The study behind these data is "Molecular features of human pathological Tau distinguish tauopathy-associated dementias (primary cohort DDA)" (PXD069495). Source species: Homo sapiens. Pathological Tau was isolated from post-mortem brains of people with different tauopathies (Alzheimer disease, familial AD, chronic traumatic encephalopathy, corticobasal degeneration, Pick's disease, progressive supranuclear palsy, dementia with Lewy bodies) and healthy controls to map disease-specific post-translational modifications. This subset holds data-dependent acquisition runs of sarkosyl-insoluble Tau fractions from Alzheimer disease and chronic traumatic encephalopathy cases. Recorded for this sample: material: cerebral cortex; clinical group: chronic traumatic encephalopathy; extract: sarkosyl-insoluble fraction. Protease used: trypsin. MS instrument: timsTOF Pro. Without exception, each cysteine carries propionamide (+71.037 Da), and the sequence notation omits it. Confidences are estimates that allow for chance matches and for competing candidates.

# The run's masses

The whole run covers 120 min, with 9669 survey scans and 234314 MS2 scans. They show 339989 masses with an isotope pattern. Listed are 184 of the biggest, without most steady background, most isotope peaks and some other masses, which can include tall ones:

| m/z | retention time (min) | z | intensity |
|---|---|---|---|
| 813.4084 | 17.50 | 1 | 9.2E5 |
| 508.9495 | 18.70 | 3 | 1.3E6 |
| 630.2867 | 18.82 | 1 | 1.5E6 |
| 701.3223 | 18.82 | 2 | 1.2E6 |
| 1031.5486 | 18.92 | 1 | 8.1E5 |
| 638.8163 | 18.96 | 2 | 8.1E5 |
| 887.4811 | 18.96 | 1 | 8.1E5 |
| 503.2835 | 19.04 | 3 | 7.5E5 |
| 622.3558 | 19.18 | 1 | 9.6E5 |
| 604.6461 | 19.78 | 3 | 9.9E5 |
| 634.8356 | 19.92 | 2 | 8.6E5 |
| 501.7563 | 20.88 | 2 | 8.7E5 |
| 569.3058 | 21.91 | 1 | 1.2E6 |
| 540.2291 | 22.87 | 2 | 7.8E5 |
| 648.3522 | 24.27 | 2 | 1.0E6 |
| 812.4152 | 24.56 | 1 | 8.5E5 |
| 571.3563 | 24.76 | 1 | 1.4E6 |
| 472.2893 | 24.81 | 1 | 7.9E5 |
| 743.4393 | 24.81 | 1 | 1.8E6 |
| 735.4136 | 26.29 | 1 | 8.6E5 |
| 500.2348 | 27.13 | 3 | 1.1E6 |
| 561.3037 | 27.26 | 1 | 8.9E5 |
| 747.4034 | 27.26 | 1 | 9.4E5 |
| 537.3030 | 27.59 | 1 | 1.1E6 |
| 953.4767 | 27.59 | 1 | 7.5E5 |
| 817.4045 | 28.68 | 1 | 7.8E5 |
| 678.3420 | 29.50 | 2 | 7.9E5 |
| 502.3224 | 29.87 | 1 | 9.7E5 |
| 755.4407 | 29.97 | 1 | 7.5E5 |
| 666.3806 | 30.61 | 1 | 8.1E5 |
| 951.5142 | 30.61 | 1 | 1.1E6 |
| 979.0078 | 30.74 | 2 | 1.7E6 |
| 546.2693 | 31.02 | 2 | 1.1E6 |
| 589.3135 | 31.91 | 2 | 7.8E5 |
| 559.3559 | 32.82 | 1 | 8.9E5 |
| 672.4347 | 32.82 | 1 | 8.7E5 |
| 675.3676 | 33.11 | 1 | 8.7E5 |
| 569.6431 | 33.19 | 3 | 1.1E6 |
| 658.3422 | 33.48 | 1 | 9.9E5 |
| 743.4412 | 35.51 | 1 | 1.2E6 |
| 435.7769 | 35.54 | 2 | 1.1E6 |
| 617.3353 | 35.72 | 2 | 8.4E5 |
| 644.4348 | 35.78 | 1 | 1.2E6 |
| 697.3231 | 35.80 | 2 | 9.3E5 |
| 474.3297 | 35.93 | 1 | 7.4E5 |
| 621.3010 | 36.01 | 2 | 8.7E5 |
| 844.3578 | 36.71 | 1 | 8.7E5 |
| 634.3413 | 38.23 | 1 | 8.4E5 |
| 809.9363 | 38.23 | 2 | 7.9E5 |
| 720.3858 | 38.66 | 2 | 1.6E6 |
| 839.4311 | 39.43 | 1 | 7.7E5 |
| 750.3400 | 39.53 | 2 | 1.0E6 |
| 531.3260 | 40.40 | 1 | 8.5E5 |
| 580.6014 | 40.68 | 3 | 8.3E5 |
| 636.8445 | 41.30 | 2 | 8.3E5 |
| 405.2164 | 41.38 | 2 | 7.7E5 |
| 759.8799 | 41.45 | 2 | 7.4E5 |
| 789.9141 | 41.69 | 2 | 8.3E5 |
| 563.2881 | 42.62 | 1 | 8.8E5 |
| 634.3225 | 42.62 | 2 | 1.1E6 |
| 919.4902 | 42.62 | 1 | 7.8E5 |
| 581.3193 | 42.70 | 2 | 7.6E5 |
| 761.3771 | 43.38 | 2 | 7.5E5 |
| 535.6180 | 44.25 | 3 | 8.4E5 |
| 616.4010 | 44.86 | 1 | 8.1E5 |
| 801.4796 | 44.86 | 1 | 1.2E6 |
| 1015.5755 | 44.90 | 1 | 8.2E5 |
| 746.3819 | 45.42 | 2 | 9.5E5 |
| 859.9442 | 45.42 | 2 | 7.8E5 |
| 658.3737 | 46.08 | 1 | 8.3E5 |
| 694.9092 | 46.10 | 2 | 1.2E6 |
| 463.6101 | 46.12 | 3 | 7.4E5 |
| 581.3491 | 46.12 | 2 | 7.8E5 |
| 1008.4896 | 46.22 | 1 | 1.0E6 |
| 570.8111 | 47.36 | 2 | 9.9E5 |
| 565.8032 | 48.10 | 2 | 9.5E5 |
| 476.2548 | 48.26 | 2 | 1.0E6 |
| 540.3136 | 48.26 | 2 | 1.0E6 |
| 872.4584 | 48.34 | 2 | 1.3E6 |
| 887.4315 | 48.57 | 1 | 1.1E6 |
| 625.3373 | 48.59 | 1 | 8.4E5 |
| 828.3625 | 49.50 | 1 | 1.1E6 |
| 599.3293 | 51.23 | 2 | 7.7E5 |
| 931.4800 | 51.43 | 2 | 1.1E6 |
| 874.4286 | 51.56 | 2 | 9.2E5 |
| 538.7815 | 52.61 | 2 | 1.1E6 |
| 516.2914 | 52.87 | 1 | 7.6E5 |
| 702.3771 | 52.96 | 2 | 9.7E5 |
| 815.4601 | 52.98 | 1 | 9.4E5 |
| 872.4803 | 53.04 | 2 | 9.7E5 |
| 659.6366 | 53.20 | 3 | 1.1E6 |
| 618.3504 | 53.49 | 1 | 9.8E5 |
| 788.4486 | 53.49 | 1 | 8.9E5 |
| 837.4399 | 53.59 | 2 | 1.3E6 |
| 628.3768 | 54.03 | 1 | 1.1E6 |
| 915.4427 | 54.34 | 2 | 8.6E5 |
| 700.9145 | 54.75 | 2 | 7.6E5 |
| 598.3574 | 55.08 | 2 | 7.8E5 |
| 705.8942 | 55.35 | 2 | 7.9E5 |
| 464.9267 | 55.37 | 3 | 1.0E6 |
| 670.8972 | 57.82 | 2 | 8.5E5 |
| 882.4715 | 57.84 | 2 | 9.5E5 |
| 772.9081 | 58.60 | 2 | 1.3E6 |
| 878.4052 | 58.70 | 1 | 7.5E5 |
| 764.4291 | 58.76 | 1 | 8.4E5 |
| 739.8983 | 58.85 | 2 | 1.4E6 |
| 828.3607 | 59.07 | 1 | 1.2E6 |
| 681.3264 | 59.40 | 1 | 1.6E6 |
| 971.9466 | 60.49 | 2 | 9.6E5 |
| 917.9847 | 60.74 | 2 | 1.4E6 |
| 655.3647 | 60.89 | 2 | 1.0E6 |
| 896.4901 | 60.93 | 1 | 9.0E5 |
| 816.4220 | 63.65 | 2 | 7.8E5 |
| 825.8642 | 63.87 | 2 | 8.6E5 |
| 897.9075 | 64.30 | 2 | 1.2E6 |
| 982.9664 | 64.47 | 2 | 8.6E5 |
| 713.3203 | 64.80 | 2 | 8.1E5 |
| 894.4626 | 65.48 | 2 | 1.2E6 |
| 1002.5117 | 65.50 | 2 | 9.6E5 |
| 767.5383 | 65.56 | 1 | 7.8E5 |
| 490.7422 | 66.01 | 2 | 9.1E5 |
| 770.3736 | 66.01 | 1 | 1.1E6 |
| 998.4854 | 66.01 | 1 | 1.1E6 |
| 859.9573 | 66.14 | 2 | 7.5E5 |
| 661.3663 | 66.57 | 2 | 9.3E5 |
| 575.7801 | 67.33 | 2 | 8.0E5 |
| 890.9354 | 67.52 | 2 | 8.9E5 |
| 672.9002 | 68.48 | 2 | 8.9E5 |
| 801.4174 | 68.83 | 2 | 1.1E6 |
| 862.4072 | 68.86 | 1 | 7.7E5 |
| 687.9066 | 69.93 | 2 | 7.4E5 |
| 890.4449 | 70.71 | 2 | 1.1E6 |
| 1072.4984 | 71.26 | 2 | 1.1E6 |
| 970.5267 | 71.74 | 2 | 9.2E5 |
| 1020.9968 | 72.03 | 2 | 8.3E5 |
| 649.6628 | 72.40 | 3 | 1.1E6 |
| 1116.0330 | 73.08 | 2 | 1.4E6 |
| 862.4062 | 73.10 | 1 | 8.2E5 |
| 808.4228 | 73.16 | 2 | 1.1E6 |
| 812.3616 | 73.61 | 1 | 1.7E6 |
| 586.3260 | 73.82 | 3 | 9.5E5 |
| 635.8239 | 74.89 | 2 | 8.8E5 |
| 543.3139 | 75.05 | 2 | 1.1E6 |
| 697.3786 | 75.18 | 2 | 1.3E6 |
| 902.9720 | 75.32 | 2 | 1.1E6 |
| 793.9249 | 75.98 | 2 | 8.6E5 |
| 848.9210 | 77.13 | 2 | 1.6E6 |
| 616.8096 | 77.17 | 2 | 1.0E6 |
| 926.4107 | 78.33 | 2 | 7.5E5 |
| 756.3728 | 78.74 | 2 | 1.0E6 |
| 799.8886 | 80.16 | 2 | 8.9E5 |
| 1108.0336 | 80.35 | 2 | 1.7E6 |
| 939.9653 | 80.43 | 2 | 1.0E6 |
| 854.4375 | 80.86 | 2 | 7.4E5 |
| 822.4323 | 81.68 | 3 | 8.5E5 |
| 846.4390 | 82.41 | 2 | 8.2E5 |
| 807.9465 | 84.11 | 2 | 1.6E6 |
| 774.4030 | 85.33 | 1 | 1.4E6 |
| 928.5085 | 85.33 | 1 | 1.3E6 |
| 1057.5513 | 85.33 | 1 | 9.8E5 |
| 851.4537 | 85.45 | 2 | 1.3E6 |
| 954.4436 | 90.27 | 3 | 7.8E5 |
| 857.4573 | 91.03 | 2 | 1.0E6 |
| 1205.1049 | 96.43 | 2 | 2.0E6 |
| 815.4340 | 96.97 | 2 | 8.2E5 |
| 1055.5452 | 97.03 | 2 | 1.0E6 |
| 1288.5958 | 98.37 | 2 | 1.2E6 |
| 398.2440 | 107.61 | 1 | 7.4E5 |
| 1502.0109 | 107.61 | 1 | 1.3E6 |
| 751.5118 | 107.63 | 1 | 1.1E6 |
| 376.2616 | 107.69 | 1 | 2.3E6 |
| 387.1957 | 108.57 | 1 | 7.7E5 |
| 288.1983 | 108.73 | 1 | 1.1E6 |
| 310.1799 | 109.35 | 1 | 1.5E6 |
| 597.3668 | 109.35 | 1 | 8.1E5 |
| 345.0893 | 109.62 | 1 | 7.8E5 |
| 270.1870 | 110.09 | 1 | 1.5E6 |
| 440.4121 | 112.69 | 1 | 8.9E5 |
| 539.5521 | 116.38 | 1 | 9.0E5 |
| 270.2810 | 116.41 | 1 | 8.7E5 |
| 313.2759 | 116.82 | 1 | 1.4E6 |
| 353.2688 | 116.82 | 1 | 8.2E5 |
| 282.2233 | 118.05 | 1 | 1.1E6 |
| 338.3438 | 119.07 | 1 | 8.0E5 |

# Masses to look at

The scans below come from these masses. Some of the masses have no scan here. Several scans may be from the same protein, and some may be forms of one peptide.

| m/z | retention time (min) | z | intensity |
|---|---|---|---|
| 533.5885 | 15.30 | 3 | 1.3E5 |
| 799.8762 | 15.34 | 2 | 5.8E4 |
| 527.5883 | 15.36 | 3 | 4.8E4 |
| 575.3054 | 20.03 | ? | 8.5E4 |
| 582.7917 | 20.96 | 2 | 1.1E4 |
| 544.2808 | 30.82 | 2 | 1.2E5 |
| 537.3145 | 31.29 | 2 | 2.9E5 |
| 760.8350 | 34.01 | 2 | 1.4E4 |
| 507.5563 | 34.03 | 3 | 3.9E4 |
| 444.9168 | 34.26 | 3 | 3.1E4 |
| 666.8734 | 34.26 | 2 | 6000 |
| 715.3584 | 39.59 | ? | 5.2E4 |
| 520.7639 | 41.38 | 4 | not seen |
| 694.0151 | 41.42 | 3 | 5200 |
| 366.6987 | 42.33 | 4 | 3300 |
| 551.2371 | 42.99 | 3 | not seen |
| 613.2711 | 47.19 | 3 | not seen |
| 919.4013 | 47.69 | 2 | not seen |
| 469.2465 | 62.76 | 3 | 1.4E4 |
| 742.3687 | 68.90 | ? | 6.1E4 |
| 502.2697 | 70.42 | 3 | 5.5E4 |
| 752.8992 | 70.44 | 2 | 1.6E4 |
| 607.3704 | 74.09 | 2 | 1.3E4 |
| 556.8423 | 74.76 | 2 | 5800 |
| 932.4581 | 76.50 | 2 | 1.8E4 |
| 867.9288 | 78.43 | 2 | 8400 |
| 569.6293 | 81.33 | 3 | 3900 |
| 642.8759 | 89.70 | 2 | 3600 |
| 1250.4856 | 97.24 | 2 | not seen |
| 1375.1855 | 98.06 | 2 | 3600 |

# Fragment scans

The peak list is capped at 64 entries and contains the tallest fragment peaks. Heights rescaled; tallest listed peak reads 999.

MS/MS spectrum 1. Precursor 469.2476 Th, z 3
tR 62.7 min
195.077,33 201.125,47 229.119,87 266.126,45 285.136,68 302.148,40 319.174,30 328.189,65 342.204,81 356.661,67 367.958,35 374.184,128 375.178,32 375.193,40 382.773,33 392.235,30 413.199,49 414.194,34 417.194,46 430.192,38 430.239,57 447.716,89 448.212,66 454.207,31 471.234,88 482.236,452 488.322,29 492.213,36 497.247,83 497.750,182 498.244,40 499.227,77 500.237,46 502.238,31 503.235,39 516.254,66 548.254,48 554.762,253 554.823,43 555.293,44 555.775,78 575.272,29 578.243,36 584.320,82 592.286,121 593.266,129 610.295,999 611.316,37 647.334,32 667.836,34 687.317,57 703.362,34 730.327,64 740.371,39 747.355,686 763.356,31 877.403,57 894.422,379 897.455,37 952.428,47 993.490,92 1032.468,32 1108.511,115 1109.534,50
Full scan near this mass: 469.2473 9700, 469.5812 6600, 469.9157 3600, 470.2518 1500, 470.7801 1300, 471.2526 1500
Candidate peptides:
1) ALIDVFHQYSGR: 99%
Source protein: Protein S100-B (S100B, P04271)
Identified fragments:
y3	319.174
y4	482.236
y5	610.295
y6	747.355
y6^2	374.184
y7	894.422
y7^2	447.716
y8	993.490
y8^2	497.247
y9	1108.511
y9^2	554.762
y10^2	611.316
y11^2	667.836
y3-NH3	302.148
y5-H2O	592.286
y5-NH3	593.266
y6-NH3	730.327
y7-NH3	877.403
precursor^2	703.362
internal ID-CO	201.125
internal ID	229.119
internal HQ	266.126
internal FH	285.136
internal IDV	328.189
internal LID	342.204
internal DVFH	499.227

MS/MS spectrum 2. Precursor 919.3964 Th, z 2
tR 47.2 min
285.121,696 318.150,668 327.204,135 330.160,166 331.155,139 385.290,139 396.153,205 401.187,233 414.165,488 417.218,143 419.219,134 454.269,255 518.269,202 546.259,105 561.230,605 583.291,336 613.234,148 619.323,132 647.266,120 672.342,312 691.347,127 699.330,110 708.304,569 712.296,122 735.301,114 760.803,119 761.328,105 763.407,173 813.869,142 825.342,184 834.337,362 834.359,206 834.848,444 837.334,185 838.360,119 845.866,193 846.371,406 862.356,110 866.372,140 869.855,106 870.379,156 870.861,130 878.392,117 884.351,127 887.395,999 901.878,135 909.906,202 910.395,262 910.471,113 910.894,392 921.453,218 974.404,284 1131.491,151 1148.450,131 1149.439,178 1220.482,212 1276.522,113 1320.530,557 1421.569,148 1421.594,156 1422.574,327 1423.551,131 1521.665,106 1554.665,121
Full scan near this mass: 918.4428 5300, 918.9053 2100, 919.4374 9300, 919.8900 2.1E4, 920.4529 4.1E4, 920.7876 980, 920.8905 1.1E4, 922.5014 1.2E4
Candidate peptides:
1) VAM[Oxidation]VTTACHEFFEHE: 99%
Source protein: Protein S100-B (S100B, P04271)
Identified fragments:
y2	285.121
y3	414.165
y4	561.230
y5	708.304
y6	837.334
y7	974.404
y8	1148.450
y10	1320.530
y11	1421.569
y13^2	834.337
y14^2	869.855
b3	318.150
b4	417.218
b5	518.269
b6	619.323
b14^2	845.866
y3-H2O	396.153
y13-H2O^2	825.342
b5-CH4SO	454.269
b7-H2O	672.342
b8-H2O	846.371
precursor-CH4SO^2	887.395
precursor-H2O^2	910.395
precursor-NH3^2	910.894

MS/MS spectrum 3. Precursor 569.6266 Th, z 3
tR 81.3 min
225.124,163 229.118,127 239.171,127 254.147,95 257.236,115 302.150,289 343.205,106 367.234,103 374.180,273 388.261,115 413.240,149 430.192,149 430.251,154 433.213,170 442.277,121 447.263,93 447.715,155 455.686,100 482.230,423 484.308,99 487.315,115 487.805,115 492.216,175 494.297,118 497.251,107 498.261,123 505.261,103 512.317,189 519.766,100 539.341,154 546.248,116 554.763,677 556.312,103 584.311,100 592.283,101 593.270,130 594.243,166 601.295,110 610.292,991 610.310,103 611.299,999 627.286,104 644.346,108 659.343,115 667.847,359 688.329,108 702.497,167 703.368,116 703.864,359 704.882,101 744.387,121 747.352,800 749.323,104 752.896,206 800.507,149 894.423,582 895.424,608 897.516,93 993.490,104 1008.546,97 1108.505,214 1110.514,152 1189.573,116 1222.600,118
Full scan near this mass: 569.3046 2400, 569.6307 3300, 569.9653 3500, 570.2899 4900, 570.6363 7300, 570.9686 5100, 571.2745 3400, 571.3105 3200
Relative to scan 1, this peptide measures about 301.14 Da heavier. Recurring here: that scan's y6^2, y7, y7^2, y8, y8^2, y9, y9^2 and y11^2.
Candidate peptides:
1) AMVALIDVFHQYSGR: 99%
Source protein: Protein S100-B (S100B, P04271)
Identified fragments:
y4	482.230
y5	610.292
y6	747.352
y6^2	374.180
y7	894.423
y7^2	447.715
y8	993.490
y8^2	497.251
y9	1108.505
y9^2	554.763
y10^2	611.299
y11^2	667.847
y12^2	703.368
y13^2	752.896
b3	302.150
y5-H2O	592.283
y5-NH3	593.270
y9-NH3^2	546.248
y11-NH3^2	659.343
y13-NH3^2	744.387
internal ID	229.118
internal ALID	413.240
y7 isotope	895.424

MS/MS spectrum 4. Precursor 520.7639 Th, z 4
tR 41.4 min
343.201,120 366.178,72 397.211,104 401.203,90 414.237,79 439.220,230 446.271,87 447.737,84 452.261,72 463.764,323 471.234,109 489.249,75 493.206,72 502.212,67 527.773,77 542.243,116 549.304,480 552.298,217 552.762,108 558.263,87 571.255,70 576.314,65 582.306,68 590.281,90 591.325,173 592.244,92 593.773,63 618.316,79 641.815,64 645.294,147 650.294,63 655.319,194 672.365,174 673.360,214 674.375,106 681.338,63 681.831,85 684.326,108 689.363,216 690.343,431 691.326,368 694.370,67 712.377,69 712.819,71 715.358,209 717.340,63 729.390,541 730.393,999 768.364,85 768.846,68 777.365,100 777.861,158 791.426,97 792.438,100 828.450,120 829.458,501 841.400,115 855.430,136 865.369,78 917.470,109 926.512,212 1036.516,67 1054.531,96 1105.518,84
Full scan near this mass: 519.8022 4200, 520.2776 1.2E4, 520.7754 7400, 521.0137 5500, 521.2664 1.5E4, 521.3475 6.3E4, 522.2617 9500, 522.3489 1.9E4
Candidate peptides:
1) TQIAICPNNHEVHIYEK: 99%
Source protein: Actin-related protein 2/3 complex subunit 1B (ARPC1B, O15143)
Identified fragments:
y3	439.220
y4	552.298
y5	689.363
y7	917.470
y8	1054.531
y8^2	527.773
y10^2	641.815
y11^2	690.343
y12^2	777.365
b3	343.201
b4	414.237
y8-H2O	1036.516
y11-H2O^2	681.338
y11-NH3^2	681.831
y12-H2O^2	768.364
y12-NH3^2	768.846
b4-NH3	397.211
internal HEV	366.178
y12^2 isotope	777.861

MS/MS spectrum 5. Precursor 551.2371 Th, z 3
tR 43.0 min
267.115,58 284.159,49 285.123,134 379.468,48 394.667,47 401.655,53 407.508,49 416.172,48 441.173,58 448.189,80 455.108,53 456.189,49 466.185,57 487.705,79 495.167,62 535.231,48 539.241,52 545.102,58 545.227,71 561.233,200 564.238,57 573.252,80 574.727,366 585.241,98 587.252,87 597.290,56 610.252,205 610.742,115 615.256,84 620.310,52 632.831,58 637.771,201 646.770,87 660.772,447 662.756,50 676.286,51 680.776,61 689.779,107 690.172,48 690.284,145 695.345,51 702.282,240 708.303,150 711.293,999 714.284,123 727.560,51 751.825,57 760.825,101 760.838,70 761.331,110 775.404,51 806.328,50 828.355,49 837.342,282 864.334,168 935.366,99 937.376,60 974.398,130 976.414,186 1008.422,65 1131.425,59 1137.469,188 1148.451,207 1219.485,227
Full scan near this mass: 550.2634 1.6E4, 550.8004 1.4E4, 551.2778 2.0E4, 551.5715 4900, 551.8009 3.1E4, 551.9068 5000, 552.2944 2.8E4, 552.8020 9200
Against scan 2, this peptide measures about 186.09 Da lighter. Recurring here: that scan's y2, y4, y5, y6, y7 and y8.
Candidate peptides:
1) MVTTACHEFFEHE: 99%
Source protein: Protein S100-B (S100B, P04271)
Identified fragments:
y2	285.123
y4	561.233
y5	708.303
y6	837.342
y7	974.398
y7^2	487.705
y8	1148.451
y8^2	574.727
y9	1219.485
y9^2	610.252
y10^2	660.772
y11^2	711.293
y12^2	760.825
y5-H2O	690.284
y11-H2O^2	702.282
y12-H2O^2	751.825
precursor-H2O^3	545.227
internal TTAC	448.189
y12^2 isotope	761.331

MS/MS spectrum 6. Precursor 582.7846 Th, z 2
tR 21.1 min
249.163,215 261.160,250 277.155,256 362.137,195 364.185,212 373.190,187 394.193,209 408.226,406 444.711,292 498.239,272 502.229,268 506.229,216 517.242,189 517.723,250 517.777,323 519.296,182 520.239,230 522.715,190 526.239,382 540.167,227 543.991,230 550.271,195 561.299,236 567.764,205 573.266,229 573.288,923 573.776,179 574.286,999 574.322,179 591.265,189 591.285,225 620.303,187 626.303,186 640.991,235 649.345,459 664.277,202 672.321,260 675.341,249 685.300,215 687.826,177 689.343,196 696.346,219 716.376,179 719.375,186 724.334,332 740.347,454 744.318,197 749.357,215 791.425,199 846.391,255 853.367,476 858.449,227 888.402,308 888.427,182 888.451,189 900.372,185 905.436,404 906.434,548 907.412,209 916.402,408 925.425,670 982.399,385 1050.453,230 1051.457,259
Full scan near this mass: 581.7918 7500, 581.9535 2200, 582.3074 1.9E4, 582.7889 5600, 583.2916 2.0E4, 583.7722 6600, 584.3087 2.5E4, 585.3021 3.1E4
Candidate peptides:
1) YLSEVAS[Dehydrated]GDNK: 35%
2) YLSEVASGD[Dehydrated]NK: 30%
3) YLSE[Dehydrated]VASGDNK: 15%
4) YLS[Dehydrated]EVASGDNK: 5%
These differ only in where the modification sits.
Source protein: 14-3-3 protein beta/alpha (YWHAB, P31946)
Identified fragments (top candidate):
y2	261.160
y5	502.229
y6	573.266
y7	672.321
y9	888.402
y9^2	444.711
b2	277.155
b3	364.185
b5-H2O	574.286
a2	249.163
precursor-H2O^2	573.776

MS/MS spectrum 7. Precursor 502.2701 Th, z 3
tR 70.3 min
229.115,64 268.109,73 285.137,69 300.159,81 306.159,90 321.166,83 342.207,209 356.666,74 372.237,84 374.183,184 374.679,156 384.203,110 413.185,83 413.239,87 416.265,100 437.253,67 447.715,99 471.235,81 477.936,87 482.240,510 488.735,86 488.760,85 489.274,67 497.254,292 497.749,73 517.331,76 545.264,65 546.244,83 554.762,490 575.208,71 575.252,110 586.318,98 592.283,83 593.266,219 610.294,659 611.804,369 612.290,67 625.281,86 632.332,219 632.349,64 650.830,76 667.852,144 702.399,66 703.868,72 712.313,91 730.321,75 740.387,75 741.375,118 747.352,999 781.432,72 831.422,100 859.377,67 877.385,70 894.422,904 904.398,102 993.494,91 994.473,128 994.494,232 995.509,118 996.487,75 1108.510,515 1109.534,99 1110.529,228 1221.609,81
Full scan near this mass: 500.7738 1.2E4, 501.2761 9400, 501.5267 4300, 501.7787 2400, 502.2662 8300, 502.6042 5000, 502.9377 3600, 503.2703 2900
Relative to scan 1, this peptide measures about 99.07 Da heavier. Recurring here: that scan's y6^2, y7, y7^2, y8, y8^2, y9, y9^2 and y11^2.
Candidate peptides:
1) VALIDVFHQYSGR: 99%
Source protein: Protein S100-B (S100B, P04271)
Identified fragments:
y4	482.240
y5	610.294
y6	747.352
y6^2	374.183
y7	894.422
y7^2	447.715
y8	993.494
y8^2	497.254
y9	1108.510
y9^2	554.762
y10	1221.609
y11^2	667.852
y5-H2O	592.283
y5-NH3	593.266
y6-NH3	730.321
y7-NH3	877.385
y8-NH3^2	488.735
y9-NH3^2	546.244
internal FH	285.137
internal VFH	384.203
internal ALID	413.239

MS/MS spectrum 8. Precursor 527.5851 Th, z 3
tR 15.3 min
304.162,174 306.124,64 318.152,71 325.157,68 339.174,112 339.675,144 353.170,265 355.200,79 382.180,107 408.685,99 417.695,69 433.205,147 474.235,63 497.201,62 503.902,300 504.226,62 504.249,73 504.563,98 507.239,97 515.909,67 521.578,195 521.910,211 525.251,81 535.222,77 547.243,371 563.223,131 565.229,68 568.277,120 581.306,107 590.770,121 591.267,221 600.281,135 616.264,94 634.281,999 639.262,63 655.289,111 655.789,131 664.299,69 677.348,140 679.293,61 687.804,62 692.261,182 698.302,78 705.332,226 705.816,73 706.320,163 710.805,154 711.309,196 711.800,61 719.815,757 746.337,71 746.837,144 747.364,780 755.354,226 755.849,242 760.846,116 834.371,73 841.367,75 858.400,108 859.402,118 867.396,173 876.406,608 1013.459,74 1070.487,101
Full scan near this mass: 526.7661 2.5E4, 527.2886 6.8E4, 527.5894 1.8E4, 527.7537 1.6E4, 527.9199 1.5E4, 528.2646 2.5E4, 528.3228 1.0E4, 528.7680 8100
Candidate peptides:
1) AVT[Dehydrated]EQGHELSNEER: 65%
2) AVTE[Dehydrated]QGHELSNEER: 15%
These differ only in where the modification sits.
Source protein: 14-3-3 protein beta/alpha (YWHAB, P31946), if the peptide is right
Identified fragments (top candidate):
y2	304.162
y3	433.205
y4	547.243
y5	634.281
y6	747.364
y7	876.406
y8	1013.459
y8^2	507.239
y9	1070.487
y11^2	664.299
y12^2	705.816
y13^2	755.354
y13^3	503.902
b6	568.277
b7	705.332
b7^2	353.170
b8	834.371
b8^2	417.695
b9^2	474.235
y5-H2O	616.264
y7-H2O	858.400
y10-H2O^2	590.770
y10-NH3^2	591.267
y11-H2O^2	655.289
y11-NH3^2	655.789
y13-H2O^2	746.337
y13-NH3^2	746.837
b8-H2O^2	408.685
precursor-H2O^3	521.578
precursor-NH3^3	521.910
y13^2 isotope	755.849
y7-H2O isotope	859.402

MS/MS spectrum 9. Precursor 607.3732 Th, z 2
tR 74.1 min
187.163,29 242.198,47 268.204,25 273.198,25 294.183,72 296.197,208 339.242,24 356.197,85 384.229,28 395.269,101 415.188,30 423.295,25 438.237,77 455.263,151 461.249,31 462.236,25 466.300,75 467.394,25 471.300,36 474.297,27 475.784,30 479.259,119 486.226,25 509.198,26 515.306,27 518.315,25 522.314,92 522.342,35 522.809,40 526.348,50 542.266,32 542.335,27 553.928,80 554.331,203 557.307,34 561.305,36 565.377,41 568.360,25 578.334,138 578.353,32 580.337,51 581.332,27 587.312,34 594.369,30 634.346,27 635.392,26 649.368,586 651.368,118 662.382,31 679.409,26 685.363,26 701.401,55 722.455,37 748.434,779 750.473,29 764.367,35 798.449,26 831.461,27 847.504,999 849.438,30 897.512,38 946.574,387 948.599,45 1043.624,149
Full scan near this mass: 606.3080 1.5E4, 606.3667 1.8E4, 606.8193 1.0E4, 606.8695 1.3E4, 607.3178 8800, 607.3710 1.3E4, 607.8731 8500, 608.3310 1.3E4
Candidate peptides:
1) GIPVVVAVNAFK: 99%
Source protein: C-1-tetrahydrofolate synthase, cytoplasmic (MTHFD1, P11586)
Identified fragments:
y2	294.183
y4	479.259
y5	578.334
y6	649.368
y7	748.434
y8	847.504
y9	946.574
y10	1043.624
y10^2	522.314
b5	466.300
b6	565.377
y4-H2O	461.249
y4-NH3	462.236
y5-NH3	561.305
internal PVV	296.197

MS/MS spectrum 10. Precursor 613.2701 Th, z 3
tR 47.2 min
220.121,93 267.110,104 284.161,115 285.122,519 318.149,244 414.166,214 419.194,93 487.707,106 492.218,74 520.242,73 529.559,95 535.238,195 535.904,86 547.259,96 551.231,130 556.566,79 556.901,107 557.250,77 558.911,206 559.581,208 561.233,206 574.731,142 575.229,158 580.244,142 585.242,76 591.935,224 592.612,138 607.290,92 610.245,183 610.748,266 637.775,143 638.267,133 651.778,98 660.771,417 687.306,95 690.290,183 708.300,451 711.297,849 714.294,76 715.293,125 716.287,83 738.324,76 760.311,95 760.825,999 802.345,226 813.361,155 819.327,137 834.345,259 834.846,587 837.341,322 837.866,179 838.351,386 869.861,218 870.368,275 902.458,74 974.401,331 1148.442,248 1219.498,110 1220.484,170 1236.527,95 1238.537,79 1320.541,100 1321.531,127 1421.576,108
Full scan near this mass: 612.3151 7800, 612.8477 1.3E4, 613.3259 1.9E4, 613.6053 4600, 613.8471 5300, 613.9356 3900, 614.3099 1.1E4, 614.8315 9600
Same neutral mass as scan 2, at another charge and at about the same time. The peaks in common include that scan's y5, y6, y7, y8, y10, y11, y13^2 and y14^2.
Candidate peptides:
1) VAM[Oxidation]VTTACHEFFEHE: 99%
Source protein: Protein S100-B (S100B, P04271)
Identified fragments:
y2	285.122
y3	414.166
y4	561.233
y5	708.300
y6	837.341
y7	974.401
y7^2	487.707
y8	1148.442
y8^2	574.731
y9	1219.498
y9^2	610.245
y10	1320.541
y10^2	660.771
y11	1421.576
y11^2	711.297
y12^2	760.825
y13^2	834.345
y13^3	556.566
y14^2	869.861
y14^3	580.244
b3	318.149
y2-H2O	267.110
y5-H2O	690.290
y6-H2O	819.327
y13-CH4SO^2	802.345
y14-CH4SO^2	837.866
b9-H2O^2	492.218
precursor-CH4SO^3	591.935
internal AM[Oxidation]VT	419.194
y13^3 isotope	556.901
y8^2 isotope	575.229
y9^2 isotope	610.748
y14^2 isotope	870.368

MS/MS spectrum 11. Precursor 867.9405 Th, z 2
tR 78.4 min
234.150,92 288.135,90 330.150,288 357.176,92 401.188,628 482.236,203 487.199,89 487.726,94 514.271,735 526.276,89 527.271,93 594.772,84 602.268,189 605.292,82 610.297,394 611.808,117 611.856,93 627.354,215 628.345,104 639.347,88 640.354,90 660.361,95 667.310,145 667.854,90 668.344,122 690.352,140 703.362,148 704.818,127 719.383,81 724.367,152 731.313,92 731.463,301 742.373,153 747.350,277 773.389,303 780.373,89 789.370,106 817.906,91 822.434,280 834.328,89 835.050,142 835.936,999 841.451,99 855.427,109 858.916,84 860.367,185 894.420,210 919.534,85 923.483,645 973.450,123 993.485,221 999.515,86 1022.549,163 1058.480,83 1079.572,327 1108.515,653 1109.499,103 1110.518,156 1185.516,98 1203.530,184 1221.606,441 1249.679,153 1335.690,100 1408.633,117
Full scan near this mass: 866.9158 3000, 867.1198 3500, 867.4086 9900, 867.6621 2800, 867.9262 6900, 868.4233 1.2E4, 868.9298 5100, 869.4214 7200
Relative to scan 3, this peptide measures about 28.01 Da heavier. Recurring here: that scan's y4, y5, y6, y7, y8, y9, y11^2 and y12^2. Shifted by that mass: scan 3's b3 to 330.150.
Candidate peptides:
1) [Formyl]-AMVALIDVFHQYSGR: 85%
Source protein: Protein S100-B (S100B, P04271)
Identified fragments:
y4	482.236
y5	610.297
y6	747.350
y7	894.420
y8	993.485
y9	1108.515
y10	1221.606
y11^2	667.854
y12^2	703.362
b3	330.150
b4	401.188
b5	514.271
b6	627.354
b7	742.373
b8	841.451
b7-H2O	724.367
precursor-H2O^2	858.916

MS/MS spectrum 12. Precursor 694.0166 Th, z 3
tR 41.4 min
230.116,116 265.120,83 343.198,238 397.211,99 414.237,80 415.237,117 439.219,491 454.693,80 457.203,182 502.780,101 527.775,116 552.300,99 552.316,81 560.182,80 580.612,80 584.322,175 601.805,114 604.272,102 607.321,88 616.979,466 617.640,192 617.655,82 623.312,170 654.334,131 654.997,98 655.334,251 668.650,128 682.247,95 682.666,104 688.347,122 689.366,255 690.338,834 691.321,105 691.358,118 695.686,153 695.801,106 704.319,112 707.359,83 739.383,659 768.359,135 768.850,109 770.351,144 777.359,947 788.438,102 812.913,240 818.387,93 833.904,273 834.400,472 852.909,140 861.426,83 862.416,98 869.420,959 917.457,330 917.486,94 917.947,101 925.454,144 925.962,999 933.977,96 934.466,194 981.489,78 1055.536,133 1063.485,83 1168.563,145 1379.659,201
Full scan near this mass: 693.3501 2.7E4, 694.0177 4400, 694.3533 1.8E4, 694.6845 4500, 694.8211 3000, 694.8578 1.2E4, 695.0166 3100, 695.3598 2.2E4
The same neutral mass as scan 4, at another charge and at about the same time. Shared peaks include that scan's b4, y3, y4, y5, y7, y8^2, y11^2 and y12^2.
Candidate peptides:
1) TQIAICPNNHEVHIYEK: 99%
Source protein: Actin-related protein 2/3 complex subunit 1B (ARPC1B, O15143)
Identified fragments:
y3	439.219
y4	552.300
y5	689.366
y6	788.438
y7	917.486
y8^2	527.775
y9	1168.563
y11	1379.659
y11^2	690.338
y12^2	777.359
y13^2	833.904
y14^2	869.420
y15^2	925.962
b2	230.116
b3	343.198
b4	414.237
y12-H2O^2	768.359
y12-NH3^2	768.850
y15-NH3^2	917.457
y16-NH3^2	981.489
b4-NH3	397.211
b14-NH3^2	812.913
precursor-NH3^3	688.347
internal PNNHEV	691.321
y13^2 isotope	834.400

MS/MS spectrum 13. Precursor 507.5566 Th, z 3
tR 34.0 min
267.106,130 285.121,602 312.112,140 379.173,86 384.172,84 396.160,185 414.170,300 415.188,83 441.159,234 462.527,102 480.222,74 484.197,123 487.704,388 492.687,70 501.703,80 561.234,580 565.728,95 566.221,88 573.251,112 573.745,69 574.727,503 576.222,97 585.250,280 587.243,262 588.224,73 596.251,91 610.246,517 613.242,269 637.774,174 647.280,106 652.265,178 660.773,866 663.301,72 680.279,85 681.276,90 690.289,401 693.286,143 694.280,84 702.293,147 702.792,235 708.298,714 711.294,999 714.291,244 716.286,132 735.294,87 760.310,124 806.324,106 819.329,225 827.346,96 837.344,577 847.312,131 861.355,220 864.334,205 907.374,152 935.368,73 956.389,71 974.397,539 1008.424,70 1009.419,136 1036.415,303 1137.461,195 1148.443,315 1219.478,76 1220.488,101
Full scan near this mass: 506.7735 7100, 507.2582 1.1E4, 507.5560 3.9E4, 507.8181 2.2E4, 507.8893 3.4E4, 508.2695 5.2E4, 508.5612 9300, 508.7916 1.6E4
Against scan 5, the neutral mass is about 131.04 Da lighter. Recurring here: that scan's y7, y7^2, y8, y8^2, y9, y9^2, y10^2 and y11^2.
Candidate peptides:
1) VTTACHEFFEHE: 99%
Source protein: Protein S100-B (S100B, P04271)
Identified fragments:
y2	285.121
y3	414.170
y4	561.234
y5	708.298
y6	837.344
y7	974.397
y7^2	487.704
y8	1148.443
y8^2	574.727
y9	1219.478
y9^2	610.246
y10^2	660.773
y11^2	711.294
y2-H2O	267.106
y5-H2O	690.289
y6-H2O	819.329
y7-H2O	956.389
y8-H2O^2	565.728
y11-H2O^2	702.293
internal CH	312.112
internal CHE	441.159
internal TACH	484.197
internal CHEF	588.224
y11-H2O^2 isotope	702.792
y9 isotope	1220.488

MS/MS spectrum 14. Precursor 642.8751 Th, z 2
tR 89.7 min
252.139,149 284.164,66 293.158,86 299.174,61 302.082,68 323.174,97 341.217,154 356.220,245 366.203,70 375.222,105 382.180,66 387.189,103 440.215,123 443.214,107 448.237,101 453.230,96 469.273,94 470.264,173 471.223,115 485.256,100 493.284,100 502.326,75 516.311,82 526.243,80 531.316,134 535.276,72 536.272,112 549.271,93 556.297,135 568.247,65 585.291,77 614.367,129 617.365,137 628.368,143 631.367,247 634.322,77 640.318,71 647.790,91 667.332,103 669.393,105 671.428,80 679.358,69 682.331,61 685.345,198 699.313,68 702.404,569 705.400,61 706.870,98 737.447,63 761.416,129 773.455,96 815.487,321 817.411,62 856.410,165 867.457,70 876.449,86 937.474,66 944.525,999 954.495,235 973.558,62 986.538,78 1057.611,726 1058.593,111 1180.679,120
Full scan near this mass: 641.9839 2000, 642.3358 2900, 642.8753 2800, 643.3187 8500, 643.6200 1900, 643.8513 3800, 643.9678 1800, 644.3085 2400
Candidate peptides:
1) NLIELAELELK: 99%
Source protein: Sorting nexin-32 (SNX32, Q86XE0)
Identified fragments:
y4	502.326
y5	631.367
y6	702.404
y7	815.487
y8	944.525
y9	1057.611
b3	341.217
b4	470.264
b4-NH3	453.230
internal LIE	356.220
internal ELAE	443.214

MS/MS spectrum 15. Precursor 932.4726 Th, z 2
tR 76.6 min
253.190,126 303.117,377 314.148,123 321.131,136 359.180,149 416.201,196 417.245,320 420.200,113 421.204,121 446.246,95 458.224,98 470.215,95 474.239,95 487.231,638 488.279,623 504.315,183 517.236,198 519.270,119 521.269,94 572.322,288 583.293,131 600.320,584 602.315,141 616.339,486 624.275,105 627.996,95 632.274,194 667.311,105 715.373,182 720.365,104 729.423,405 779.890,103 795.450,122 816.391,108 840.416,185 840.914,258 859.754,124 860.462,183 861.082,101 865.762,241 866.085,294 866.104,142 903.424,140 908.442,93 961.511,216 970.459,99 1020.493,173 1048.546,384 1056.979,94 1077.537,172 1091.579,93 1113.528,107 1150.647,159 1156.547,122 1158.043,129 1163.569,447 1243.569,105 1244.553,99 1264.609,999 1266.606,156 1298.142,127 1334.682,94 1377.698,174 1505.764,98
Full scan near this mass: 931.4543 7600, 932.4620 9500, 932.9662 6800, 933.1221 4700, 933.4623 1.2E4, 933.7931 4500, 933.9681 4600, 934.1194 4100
Candidate peptides:
1) ALCQITDSTMLQAIER: 99%
Source protein: Coatomer subunit gamma-1 (COPG1, Q9Y678)
Identified fragments:
y3	417.245
y4	488.279
y5	616.339
y6	729.423
y7	860.462
y8	961.511
y9	1048.546
y10	1163.569
y11	1264.609
y12	1377.698
y13	1505.764
y14^2	840.416
b3	359.180
b4	487.231
b5	600.320
b7	816.391
b8	903.424
b5-NH3	583.293
a5	572.322
internal QITD	458.224
internal TMLQ	474.239
y14^2 isotope	840.914

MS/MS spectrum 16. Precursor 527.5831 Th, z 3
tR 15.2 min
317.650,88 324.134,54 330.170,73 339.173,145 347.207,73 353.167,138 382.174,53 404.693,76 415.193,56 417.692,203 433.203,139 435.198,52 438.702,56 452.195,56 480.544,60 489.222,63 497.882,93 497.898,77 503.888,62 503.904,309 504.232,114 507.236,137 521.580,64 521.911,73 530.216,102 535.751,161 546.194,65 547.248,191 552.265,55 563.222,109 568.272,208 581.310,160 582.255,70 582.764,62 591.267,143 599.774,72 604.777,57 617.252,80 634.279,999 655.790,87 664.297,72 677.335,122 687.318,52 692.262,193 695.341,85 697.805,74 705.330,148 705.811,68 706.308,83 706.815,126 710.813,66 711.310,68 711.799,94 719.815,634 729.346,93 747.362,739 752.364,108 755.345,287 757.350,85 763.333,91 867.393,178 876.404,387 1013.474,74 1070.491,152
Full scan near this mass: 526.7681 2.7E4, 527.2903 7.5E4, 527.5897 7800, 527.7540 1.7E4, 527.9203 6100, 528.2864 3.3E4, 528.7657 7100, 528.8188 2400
Candidate peptides:
1) AVT[Dehydrated]EQGHELSNEER: 85%
Source protein: 14-3-3 protein beta/alpha (YWHAB, P31946)
Identified fragments:
y3	433.203
y4	547.248
y5	634.279
y6	747.362
y7	876.404
y7^2	438.702
y8	1013.474
y8^2	507.236
y9	1070.491
y9^2	535.751
y10^2	599.774
y11^2	664.297
y12^2	705.811
y13^2	755.345
y13^3	503.904
b6	568.272
b7	705.330
b7^2	353.167
b8^2	417.692
y3-H2O	415.193
y4-NH3	530.216
y5-NH3	617.252
y6-H2O	729.346
y10-NH3^2	591.267
y11-NH3^2	655.790
b7-H2O	687.318
a7	677.335
precursor-H2O^3	521.580
precursor-NH3^3	521.911
y12^2 isotope	706.308
y12^2 2nd isotope	706.815

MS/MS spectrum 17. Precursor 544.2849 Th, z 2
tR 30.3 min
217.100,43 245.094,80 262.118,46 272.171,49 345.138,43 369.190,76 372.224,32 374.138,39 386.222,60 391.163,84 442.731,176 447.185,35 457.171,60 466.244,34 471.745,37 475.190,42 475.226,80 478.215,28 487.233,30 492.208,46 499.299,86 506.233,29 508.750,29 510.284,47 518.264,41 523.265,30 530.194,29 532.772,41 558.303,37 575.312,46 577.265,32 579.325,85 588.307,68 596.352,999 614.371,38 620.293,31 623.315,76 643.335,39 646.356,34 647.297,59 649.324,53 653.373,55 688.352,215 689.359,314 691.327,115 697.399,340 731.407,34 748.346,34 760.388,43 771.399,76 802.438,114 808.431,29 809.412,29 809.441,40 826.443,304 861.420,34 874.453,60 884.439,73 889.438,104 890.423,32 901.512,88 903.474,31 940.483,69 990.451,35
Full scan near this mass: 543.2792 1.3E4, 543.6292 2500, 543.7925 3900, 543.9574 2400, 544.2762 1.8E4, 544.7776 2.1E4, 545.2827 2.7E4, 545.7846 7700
Candidate peptides:
1) FNETPINPR: 99%
Source protein: Coatomer subunit gamma-1 (COPG1, Q9Y678) (or a close relative)
Identified fragments:
y2	272.171
y4	499.299
y5	596.352
y6	697.399
y7	826.443
y8	940.483
b2	262.118
b3	391.163
b4	492.208
y3-NH3	369.190
y5-NH3	579.325
y7-H2O	808.431
y7-NH3	809.412
b2-NH3	245.094
b3-NH3	374.138
internal NET	345.138

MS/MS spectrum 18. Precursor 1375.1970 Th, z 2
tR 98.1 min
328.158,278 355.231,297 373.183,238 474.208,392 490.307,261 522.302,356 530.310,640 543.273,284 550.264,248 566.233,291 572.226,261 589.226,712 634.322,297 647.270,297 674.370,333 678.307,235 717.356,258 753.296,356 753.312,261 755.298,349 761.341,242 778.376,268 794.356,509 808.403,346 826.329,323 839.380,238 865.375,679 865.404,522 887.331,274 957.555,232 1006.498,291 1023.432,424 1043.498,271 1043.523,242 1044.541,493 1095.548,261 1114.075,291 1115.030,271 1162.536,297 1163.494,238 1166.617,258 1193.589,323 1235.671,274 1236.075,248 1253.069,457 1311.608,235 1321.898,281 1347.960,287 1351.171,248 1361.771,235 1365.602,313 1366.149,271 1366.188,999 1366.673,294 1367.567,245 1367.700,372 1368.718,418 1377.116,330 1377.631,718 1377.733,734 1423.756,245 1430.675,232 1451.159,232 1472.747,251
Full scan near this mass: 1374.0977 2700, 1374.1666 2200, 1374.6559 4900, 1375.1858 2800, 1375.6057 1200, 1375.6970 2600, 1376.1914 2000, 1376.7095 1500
Candidate peptides:
1) CLADDYIPISAALSSLGTQEVNQLR picked at isotope +1: 45%
Source protein: Sorting nexin-32 (SNX32, Q86XE0), if the peptide is right
Identified fragments:
y4	530.310
y9	1044.541
b4	474.208
b5	589.226
b7	865.375
b10	1162.536
precursor-NH3^2	1366.188

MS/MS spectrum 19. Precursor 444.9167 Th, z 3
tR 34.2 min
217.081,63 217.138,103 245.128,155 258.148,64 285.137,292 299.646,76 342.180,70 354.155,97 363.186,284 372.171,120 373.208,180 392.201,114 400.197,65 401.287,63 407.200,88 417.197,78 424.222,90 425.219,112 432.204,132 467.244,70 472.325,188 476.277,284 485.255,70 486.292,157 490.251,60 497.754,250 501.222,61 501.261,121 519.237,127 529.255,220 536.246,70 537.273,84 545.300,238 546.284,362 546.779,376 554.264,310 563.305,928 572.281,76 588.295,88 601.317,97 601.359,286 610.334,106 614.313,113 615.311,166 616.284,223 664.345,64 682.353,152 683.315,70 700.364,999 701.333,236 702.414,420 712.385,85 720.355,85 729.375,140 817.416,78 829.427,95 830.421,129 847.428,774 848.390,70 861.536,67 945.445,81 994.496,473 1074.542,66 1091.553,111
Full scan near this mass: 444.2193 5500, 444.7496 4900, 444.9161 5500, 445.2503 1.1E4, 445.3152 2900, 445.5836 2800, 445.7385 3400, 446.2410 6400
Candidate peptides:
1) IKPFFHSLSEK: 99%
Source protein: Thioredoxin (TXN, P10599)
Identified fragments:
y3	363.186
y4	476.277
y5	563.305
y6	700.364
y7	847.428
y7^2	424.222
y8	994.496
y8^2	497.754
y9	1091.553
y9^2	546.284
y10^2	610.334
y2-H2O	258.148
y5-H2O	545.300
y6-H2O	682.353
y7-H2O	829.427
y7-NH3	830.421
y9-NH3	1074.542
y9-H2O^2	537.273
y10-H2O^2	601.317
internal SE	217.081
internal PF	245.128
internal FH	285.137
internal FHS-H2O	354.155
internal FHS	372.171
internal PFF	392.201
internal SLSE	417.197
internal HSLS	425.219
internal FFH	432.204
internal FHSL	485.255
internal FFHS	519.237
internal PFFH	529.255
internal PFFHSL	729.375

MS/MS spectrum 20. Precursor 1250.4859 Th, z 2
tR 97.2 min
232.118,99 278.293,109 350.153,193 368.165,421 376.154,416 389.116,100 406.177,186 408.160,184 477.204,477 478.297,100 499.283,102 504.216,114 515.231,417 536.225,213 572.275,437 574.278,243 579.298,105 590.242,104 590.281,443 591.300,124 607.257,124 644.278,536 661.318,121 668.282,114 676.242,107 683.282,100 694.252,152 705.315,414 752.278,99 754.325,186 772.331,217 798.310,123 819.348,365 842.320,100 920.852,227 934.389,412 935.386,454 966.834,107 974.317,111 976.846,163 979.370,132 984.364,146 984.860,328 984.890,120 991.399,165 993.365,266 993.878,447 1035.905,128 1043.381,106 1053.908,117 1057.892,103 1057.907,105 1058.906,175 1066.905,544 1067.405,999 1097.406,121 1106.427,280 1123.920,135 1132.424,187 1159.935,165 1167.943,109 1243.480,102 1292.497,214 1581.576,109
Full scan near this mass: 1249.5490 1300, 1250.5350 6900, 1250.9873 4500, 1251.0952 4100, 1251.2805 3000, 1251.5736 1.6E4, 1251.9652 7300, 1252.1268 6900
Candidate peptides:
1) VM[Oxidation]ETLDNDGDGECDFQEFMAF: 99%
Source protein: Protein S100-B (S100B, P04271)
Identified fragments:
y3	368.165
y4	515.231
y5	644.278
y6	772.331
b3	376.154
b4	477.204
b5	590.281
b6	705.315
b7	819.348
b8	934.389
b9	991.399
b10	1106.427
b12	1292.497
b14	1581.576
y3-H2O	350.153
y6-H2O	754.325
b5-H2O	572.275
internal EFM	408.160
b8 isotope	935.386

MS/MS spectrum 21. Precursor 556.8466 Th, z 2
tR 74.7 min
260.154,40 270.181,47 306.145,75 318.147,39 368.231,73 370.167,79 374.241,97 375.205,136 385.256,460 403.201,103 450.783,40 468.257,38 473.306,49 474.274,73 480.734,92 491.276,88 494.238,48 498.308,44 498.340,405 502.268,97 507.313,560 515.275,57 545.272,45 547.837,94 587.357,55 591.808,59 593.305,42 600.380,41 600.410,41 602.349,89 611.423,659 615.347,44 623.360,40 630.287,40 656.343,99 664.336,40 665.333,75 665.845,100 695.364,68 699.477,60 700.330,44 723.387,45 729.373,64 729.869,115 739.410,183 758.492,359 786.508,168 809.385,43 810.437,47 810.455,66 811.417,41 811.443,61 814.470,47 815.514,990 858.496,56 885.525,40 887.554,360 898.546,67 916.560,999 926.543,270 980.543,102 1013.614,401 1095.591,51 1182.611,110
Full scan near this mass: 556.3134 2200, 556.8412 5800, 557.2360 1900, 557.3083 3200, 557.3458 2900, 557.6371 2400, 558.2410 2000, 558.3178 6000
Candidate peptides:
1) VPTGFILPIR: 99%
Source protein: C-1-tetrahydrofolate synthase, cytoplasmic (MTHFD1, P11586)
Identified fragments:
y3	385.256
y4	498.340
y5	611.423
y6	758.492
y7	815.514
y8	916.560
y9	1013.614
y9^2	507.313
b5	502.268
b6	615.347
y3-NH3	368.231
y8-H2O	898.546
y9-H2O^2	498.308
a3	270.181
a5	474.274
a6	587.357
precursor-H2O^2	547.837
internal TGF	306.145
internal FIL	374.241
internal PTGF	403.201

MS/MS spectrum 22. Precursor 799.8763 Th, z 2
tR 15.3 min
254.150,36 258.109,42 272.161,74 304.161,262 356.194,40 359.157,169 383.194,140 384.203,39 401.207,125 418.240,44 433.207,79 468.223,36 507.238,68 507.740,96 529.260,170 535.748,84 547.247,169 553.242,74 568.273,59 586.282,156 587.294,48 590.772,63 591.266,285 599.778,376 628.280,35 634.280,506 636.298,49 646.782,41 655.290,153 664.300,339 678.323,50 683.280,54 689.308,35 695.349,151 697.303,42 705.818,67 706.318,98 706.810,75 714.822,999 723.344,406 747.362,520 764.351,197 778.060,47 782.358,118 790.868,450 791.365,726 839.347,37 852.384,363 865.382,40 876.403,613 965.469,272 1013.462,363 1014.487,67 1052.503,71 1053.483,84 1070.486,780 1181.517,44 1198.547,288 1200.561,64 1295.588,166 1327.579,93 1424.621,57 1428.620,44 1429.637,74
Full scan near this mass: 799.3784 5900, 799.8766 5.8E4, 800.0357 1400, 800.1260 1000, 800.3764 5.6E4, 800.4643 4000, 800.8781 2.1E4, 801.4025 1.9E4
Against scan 16, this peptide measures about 18.01 Da heavier. Shared peaks include that scan's y6, y7, y8, y8^2, y9, y9^2, y10^2 and y11^2. Moved by the same mass, divided by the ion's charge: that scan's b6 to 586.282, b7 to 723.344, y12^2 to 714.822, y13^2 to 764.351.
Candidate peptides:
1) AVTEQGHELSNEER: 99%
Source protein: 14-3-3 protein beta/alpha (YWHAB, P31946)
Identified fragments:
y2	304.161
y3	433.207
y4	547.247
y5	634.280
y6	747.362
y7	876.403
y8	1013.462
y8^2	507.238
y9	1070.486
y9^2	535.748
y10	1198.547
y10^2	599.778
y11	1327.579
y11^2	664.300
y12	1428.620
y12^2	714.822
y13^2	764.351
b3	272.161
b4	401.207
b5	529.260
b6	586.282
b7	723.344
b8	852.384
b9	965.469
b10	1052.503
b12	1295.588
b13	1424.621
y10-NH3	1181.517
y10-H2O^2	590.772
y10-NH3^2	591.266
y11-H2O^2	655.290
y12-H2O^2	705.818
b3-H2O	254.150
b4-H2O	383.194
b6-H2O	568.273
b7-NH3	706.318
a7	695.349
precursor-H2O^2	790.868
precursor-NH3^2	791.365
internal EQ	258.109
internal TEQ	359.157

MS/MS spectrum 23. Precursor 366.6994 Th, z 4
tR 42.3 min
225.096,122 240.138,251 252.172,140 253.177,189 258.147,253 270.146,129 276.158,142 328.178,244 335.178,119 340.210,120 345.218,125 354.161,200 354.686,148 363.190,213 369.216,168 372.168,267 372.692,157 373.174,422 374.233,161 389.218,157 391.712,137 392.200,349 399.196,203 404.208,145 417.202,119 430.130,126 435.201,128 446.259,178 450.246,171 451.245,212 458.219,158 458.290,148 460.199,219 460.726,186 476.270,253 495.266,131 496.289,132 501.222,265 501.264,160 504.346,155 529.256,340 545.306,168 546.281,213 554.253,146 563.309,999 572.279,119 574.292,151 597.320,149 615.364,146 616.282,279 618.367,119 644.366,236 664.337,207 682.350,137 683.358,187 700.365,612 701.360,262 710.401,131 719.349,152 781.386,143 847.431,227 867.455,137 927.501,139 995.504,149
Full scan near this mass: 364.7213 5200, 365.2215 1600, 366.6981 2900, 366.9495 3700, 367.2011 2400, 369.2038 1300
Compared with scan 19, this peptide measures about 131.04 Da heavier. Recurring here: that scan's y3, y4, y5, y6, y7 and y9^2.
Candidate peptides:
1) MIKPFFHSLSEK: 99%
Source protein: Thioredoxin (TXN, P10599)
Identified fragments:
y2	276.158
y3	363.190
y4	476.270
y5	563.309
y6	700.365
y7	847.431
y9^2	546.281
b7^2	451.245
y2-H2O	258.147
y5-H2O	545.306
y6-H2O	682.350
internal FHS-H2O	354.161
internal FHS	372.168
internal PFF	392.200
internal SLSE	417.202
internal PFFH	529.256

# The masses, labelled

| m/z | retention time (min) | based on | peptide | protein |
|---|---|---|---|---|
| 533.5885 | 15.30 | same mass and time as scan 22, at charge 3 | AVTEQGHELSNEER | YWHAB |
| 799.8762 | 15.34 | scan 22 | AVTEQGHELSNEER | YWHAB |
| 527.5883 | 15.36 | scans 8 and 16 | AVT[Dehydrated]EQGHELSNEER | YWHAB |
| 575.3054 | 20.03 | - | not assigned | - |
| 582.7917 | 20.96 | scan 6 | YLSEVAS[Dehydrated]GDNK (site uncertain) | YWHAB |
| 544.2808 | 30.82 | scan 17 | FNETPINPR | COPG1 (or a close relative) |
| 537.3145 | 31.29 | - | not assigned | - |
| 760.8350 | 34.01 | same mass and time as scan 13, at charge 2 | VTTACHEFFEHE | S100B |
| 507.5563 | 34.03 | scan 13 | VTTACHEFFEHE | S100B |
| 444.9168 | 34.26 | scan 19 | IKPFFHSLSEK | TXN |
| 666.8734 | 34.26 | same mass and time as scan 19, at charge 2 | IKPFFHSLSEK | TXN |
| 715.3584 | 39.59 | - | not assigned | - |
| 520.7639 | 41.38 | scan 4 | TQIAICPNNHEVHIYEK | ARPC1B |
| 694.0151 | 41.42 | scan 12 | TQIAICPNNHEVHIYEK | ARPC1B |
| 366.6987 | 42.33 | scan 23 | MIKPFFHSLSEK | TXN |
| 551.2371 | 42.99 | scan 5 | MVTTACHEFFEHE | S100B |
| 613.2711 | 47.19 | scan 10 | VAM[Oxidation]VTTACHEFFEHE | S100B |
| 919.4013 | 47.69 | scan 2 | VAM[Oxidation]VTTACHEFFEHE | S100B |
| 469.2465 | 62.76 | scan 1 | ALIDVFHQYSGR | S100B |
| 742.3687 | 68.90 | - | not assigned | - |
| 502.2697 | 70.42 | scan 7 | VALIDVFHQYSGR | S100B |
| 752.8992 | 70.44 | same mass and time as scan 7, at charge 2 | VALIDVFHQYSGR | S100B |
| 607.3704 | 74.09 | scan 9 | GIPVVVAVNAFK | MTHFD1 |
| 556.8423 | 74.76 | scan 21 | VPTGFILPIR | MTHFD1 |
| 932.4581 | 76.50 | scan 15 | ALCQITDSTMLQAIER | COPG1 |
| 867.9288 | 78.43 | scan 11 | [Formyl]-AMVALIDVFHQYSGR | S100B |
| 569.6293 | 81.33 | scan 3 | AMVALIDVFHQYSGR | S100B |
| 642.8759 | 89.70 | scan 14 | NLIELAELELK | SNX32 |
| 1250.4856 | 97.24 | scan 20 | VM[Oxidation]ETLDNDGDGECDFQEFMAF | S100B |
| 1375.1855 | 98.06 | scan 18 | CLADDYIPISAALSSLGTQEVNQLR picked at isotope +1 (only a guess) | SNX32, if the peptide is right |

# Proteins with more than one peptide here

- Scans 1, 2, 3, 5, 7, 10, 11, 13 and 20: 7 peptides of Protein S100-B (S100B, P04271). These scans cover residues 7-21 and 57-92 of its 92 residues.
- Scans 6, 16 and 22: 2 peptides of 14-3-3 protein beta/alpha (YWHAB, P31946). These scans cover residues 30-43 and 130-140 of its 246 residues. Scan 8 may belong here too.
- Scans 9 and 21: 2 peptides of C-1-tetrahydrofolate synthase, cytoplasmic (MTHFD1, P11586). These scans cover residues 749-760 and 880-889 of its 935 residues.
- Scans 15 and 17: 2 peptides of Coatomer subunit gamma-1 (COPG1, Q9Y678). These scans cover residues 34-42 and 127-142 of its 874 residues. 1 of the peptides could also come from a close relative.
- Scans 19 and 23: 2 peptides of Thioredoxin (TXN, P10599). These scans cover residues 37-48 of its 105 residues.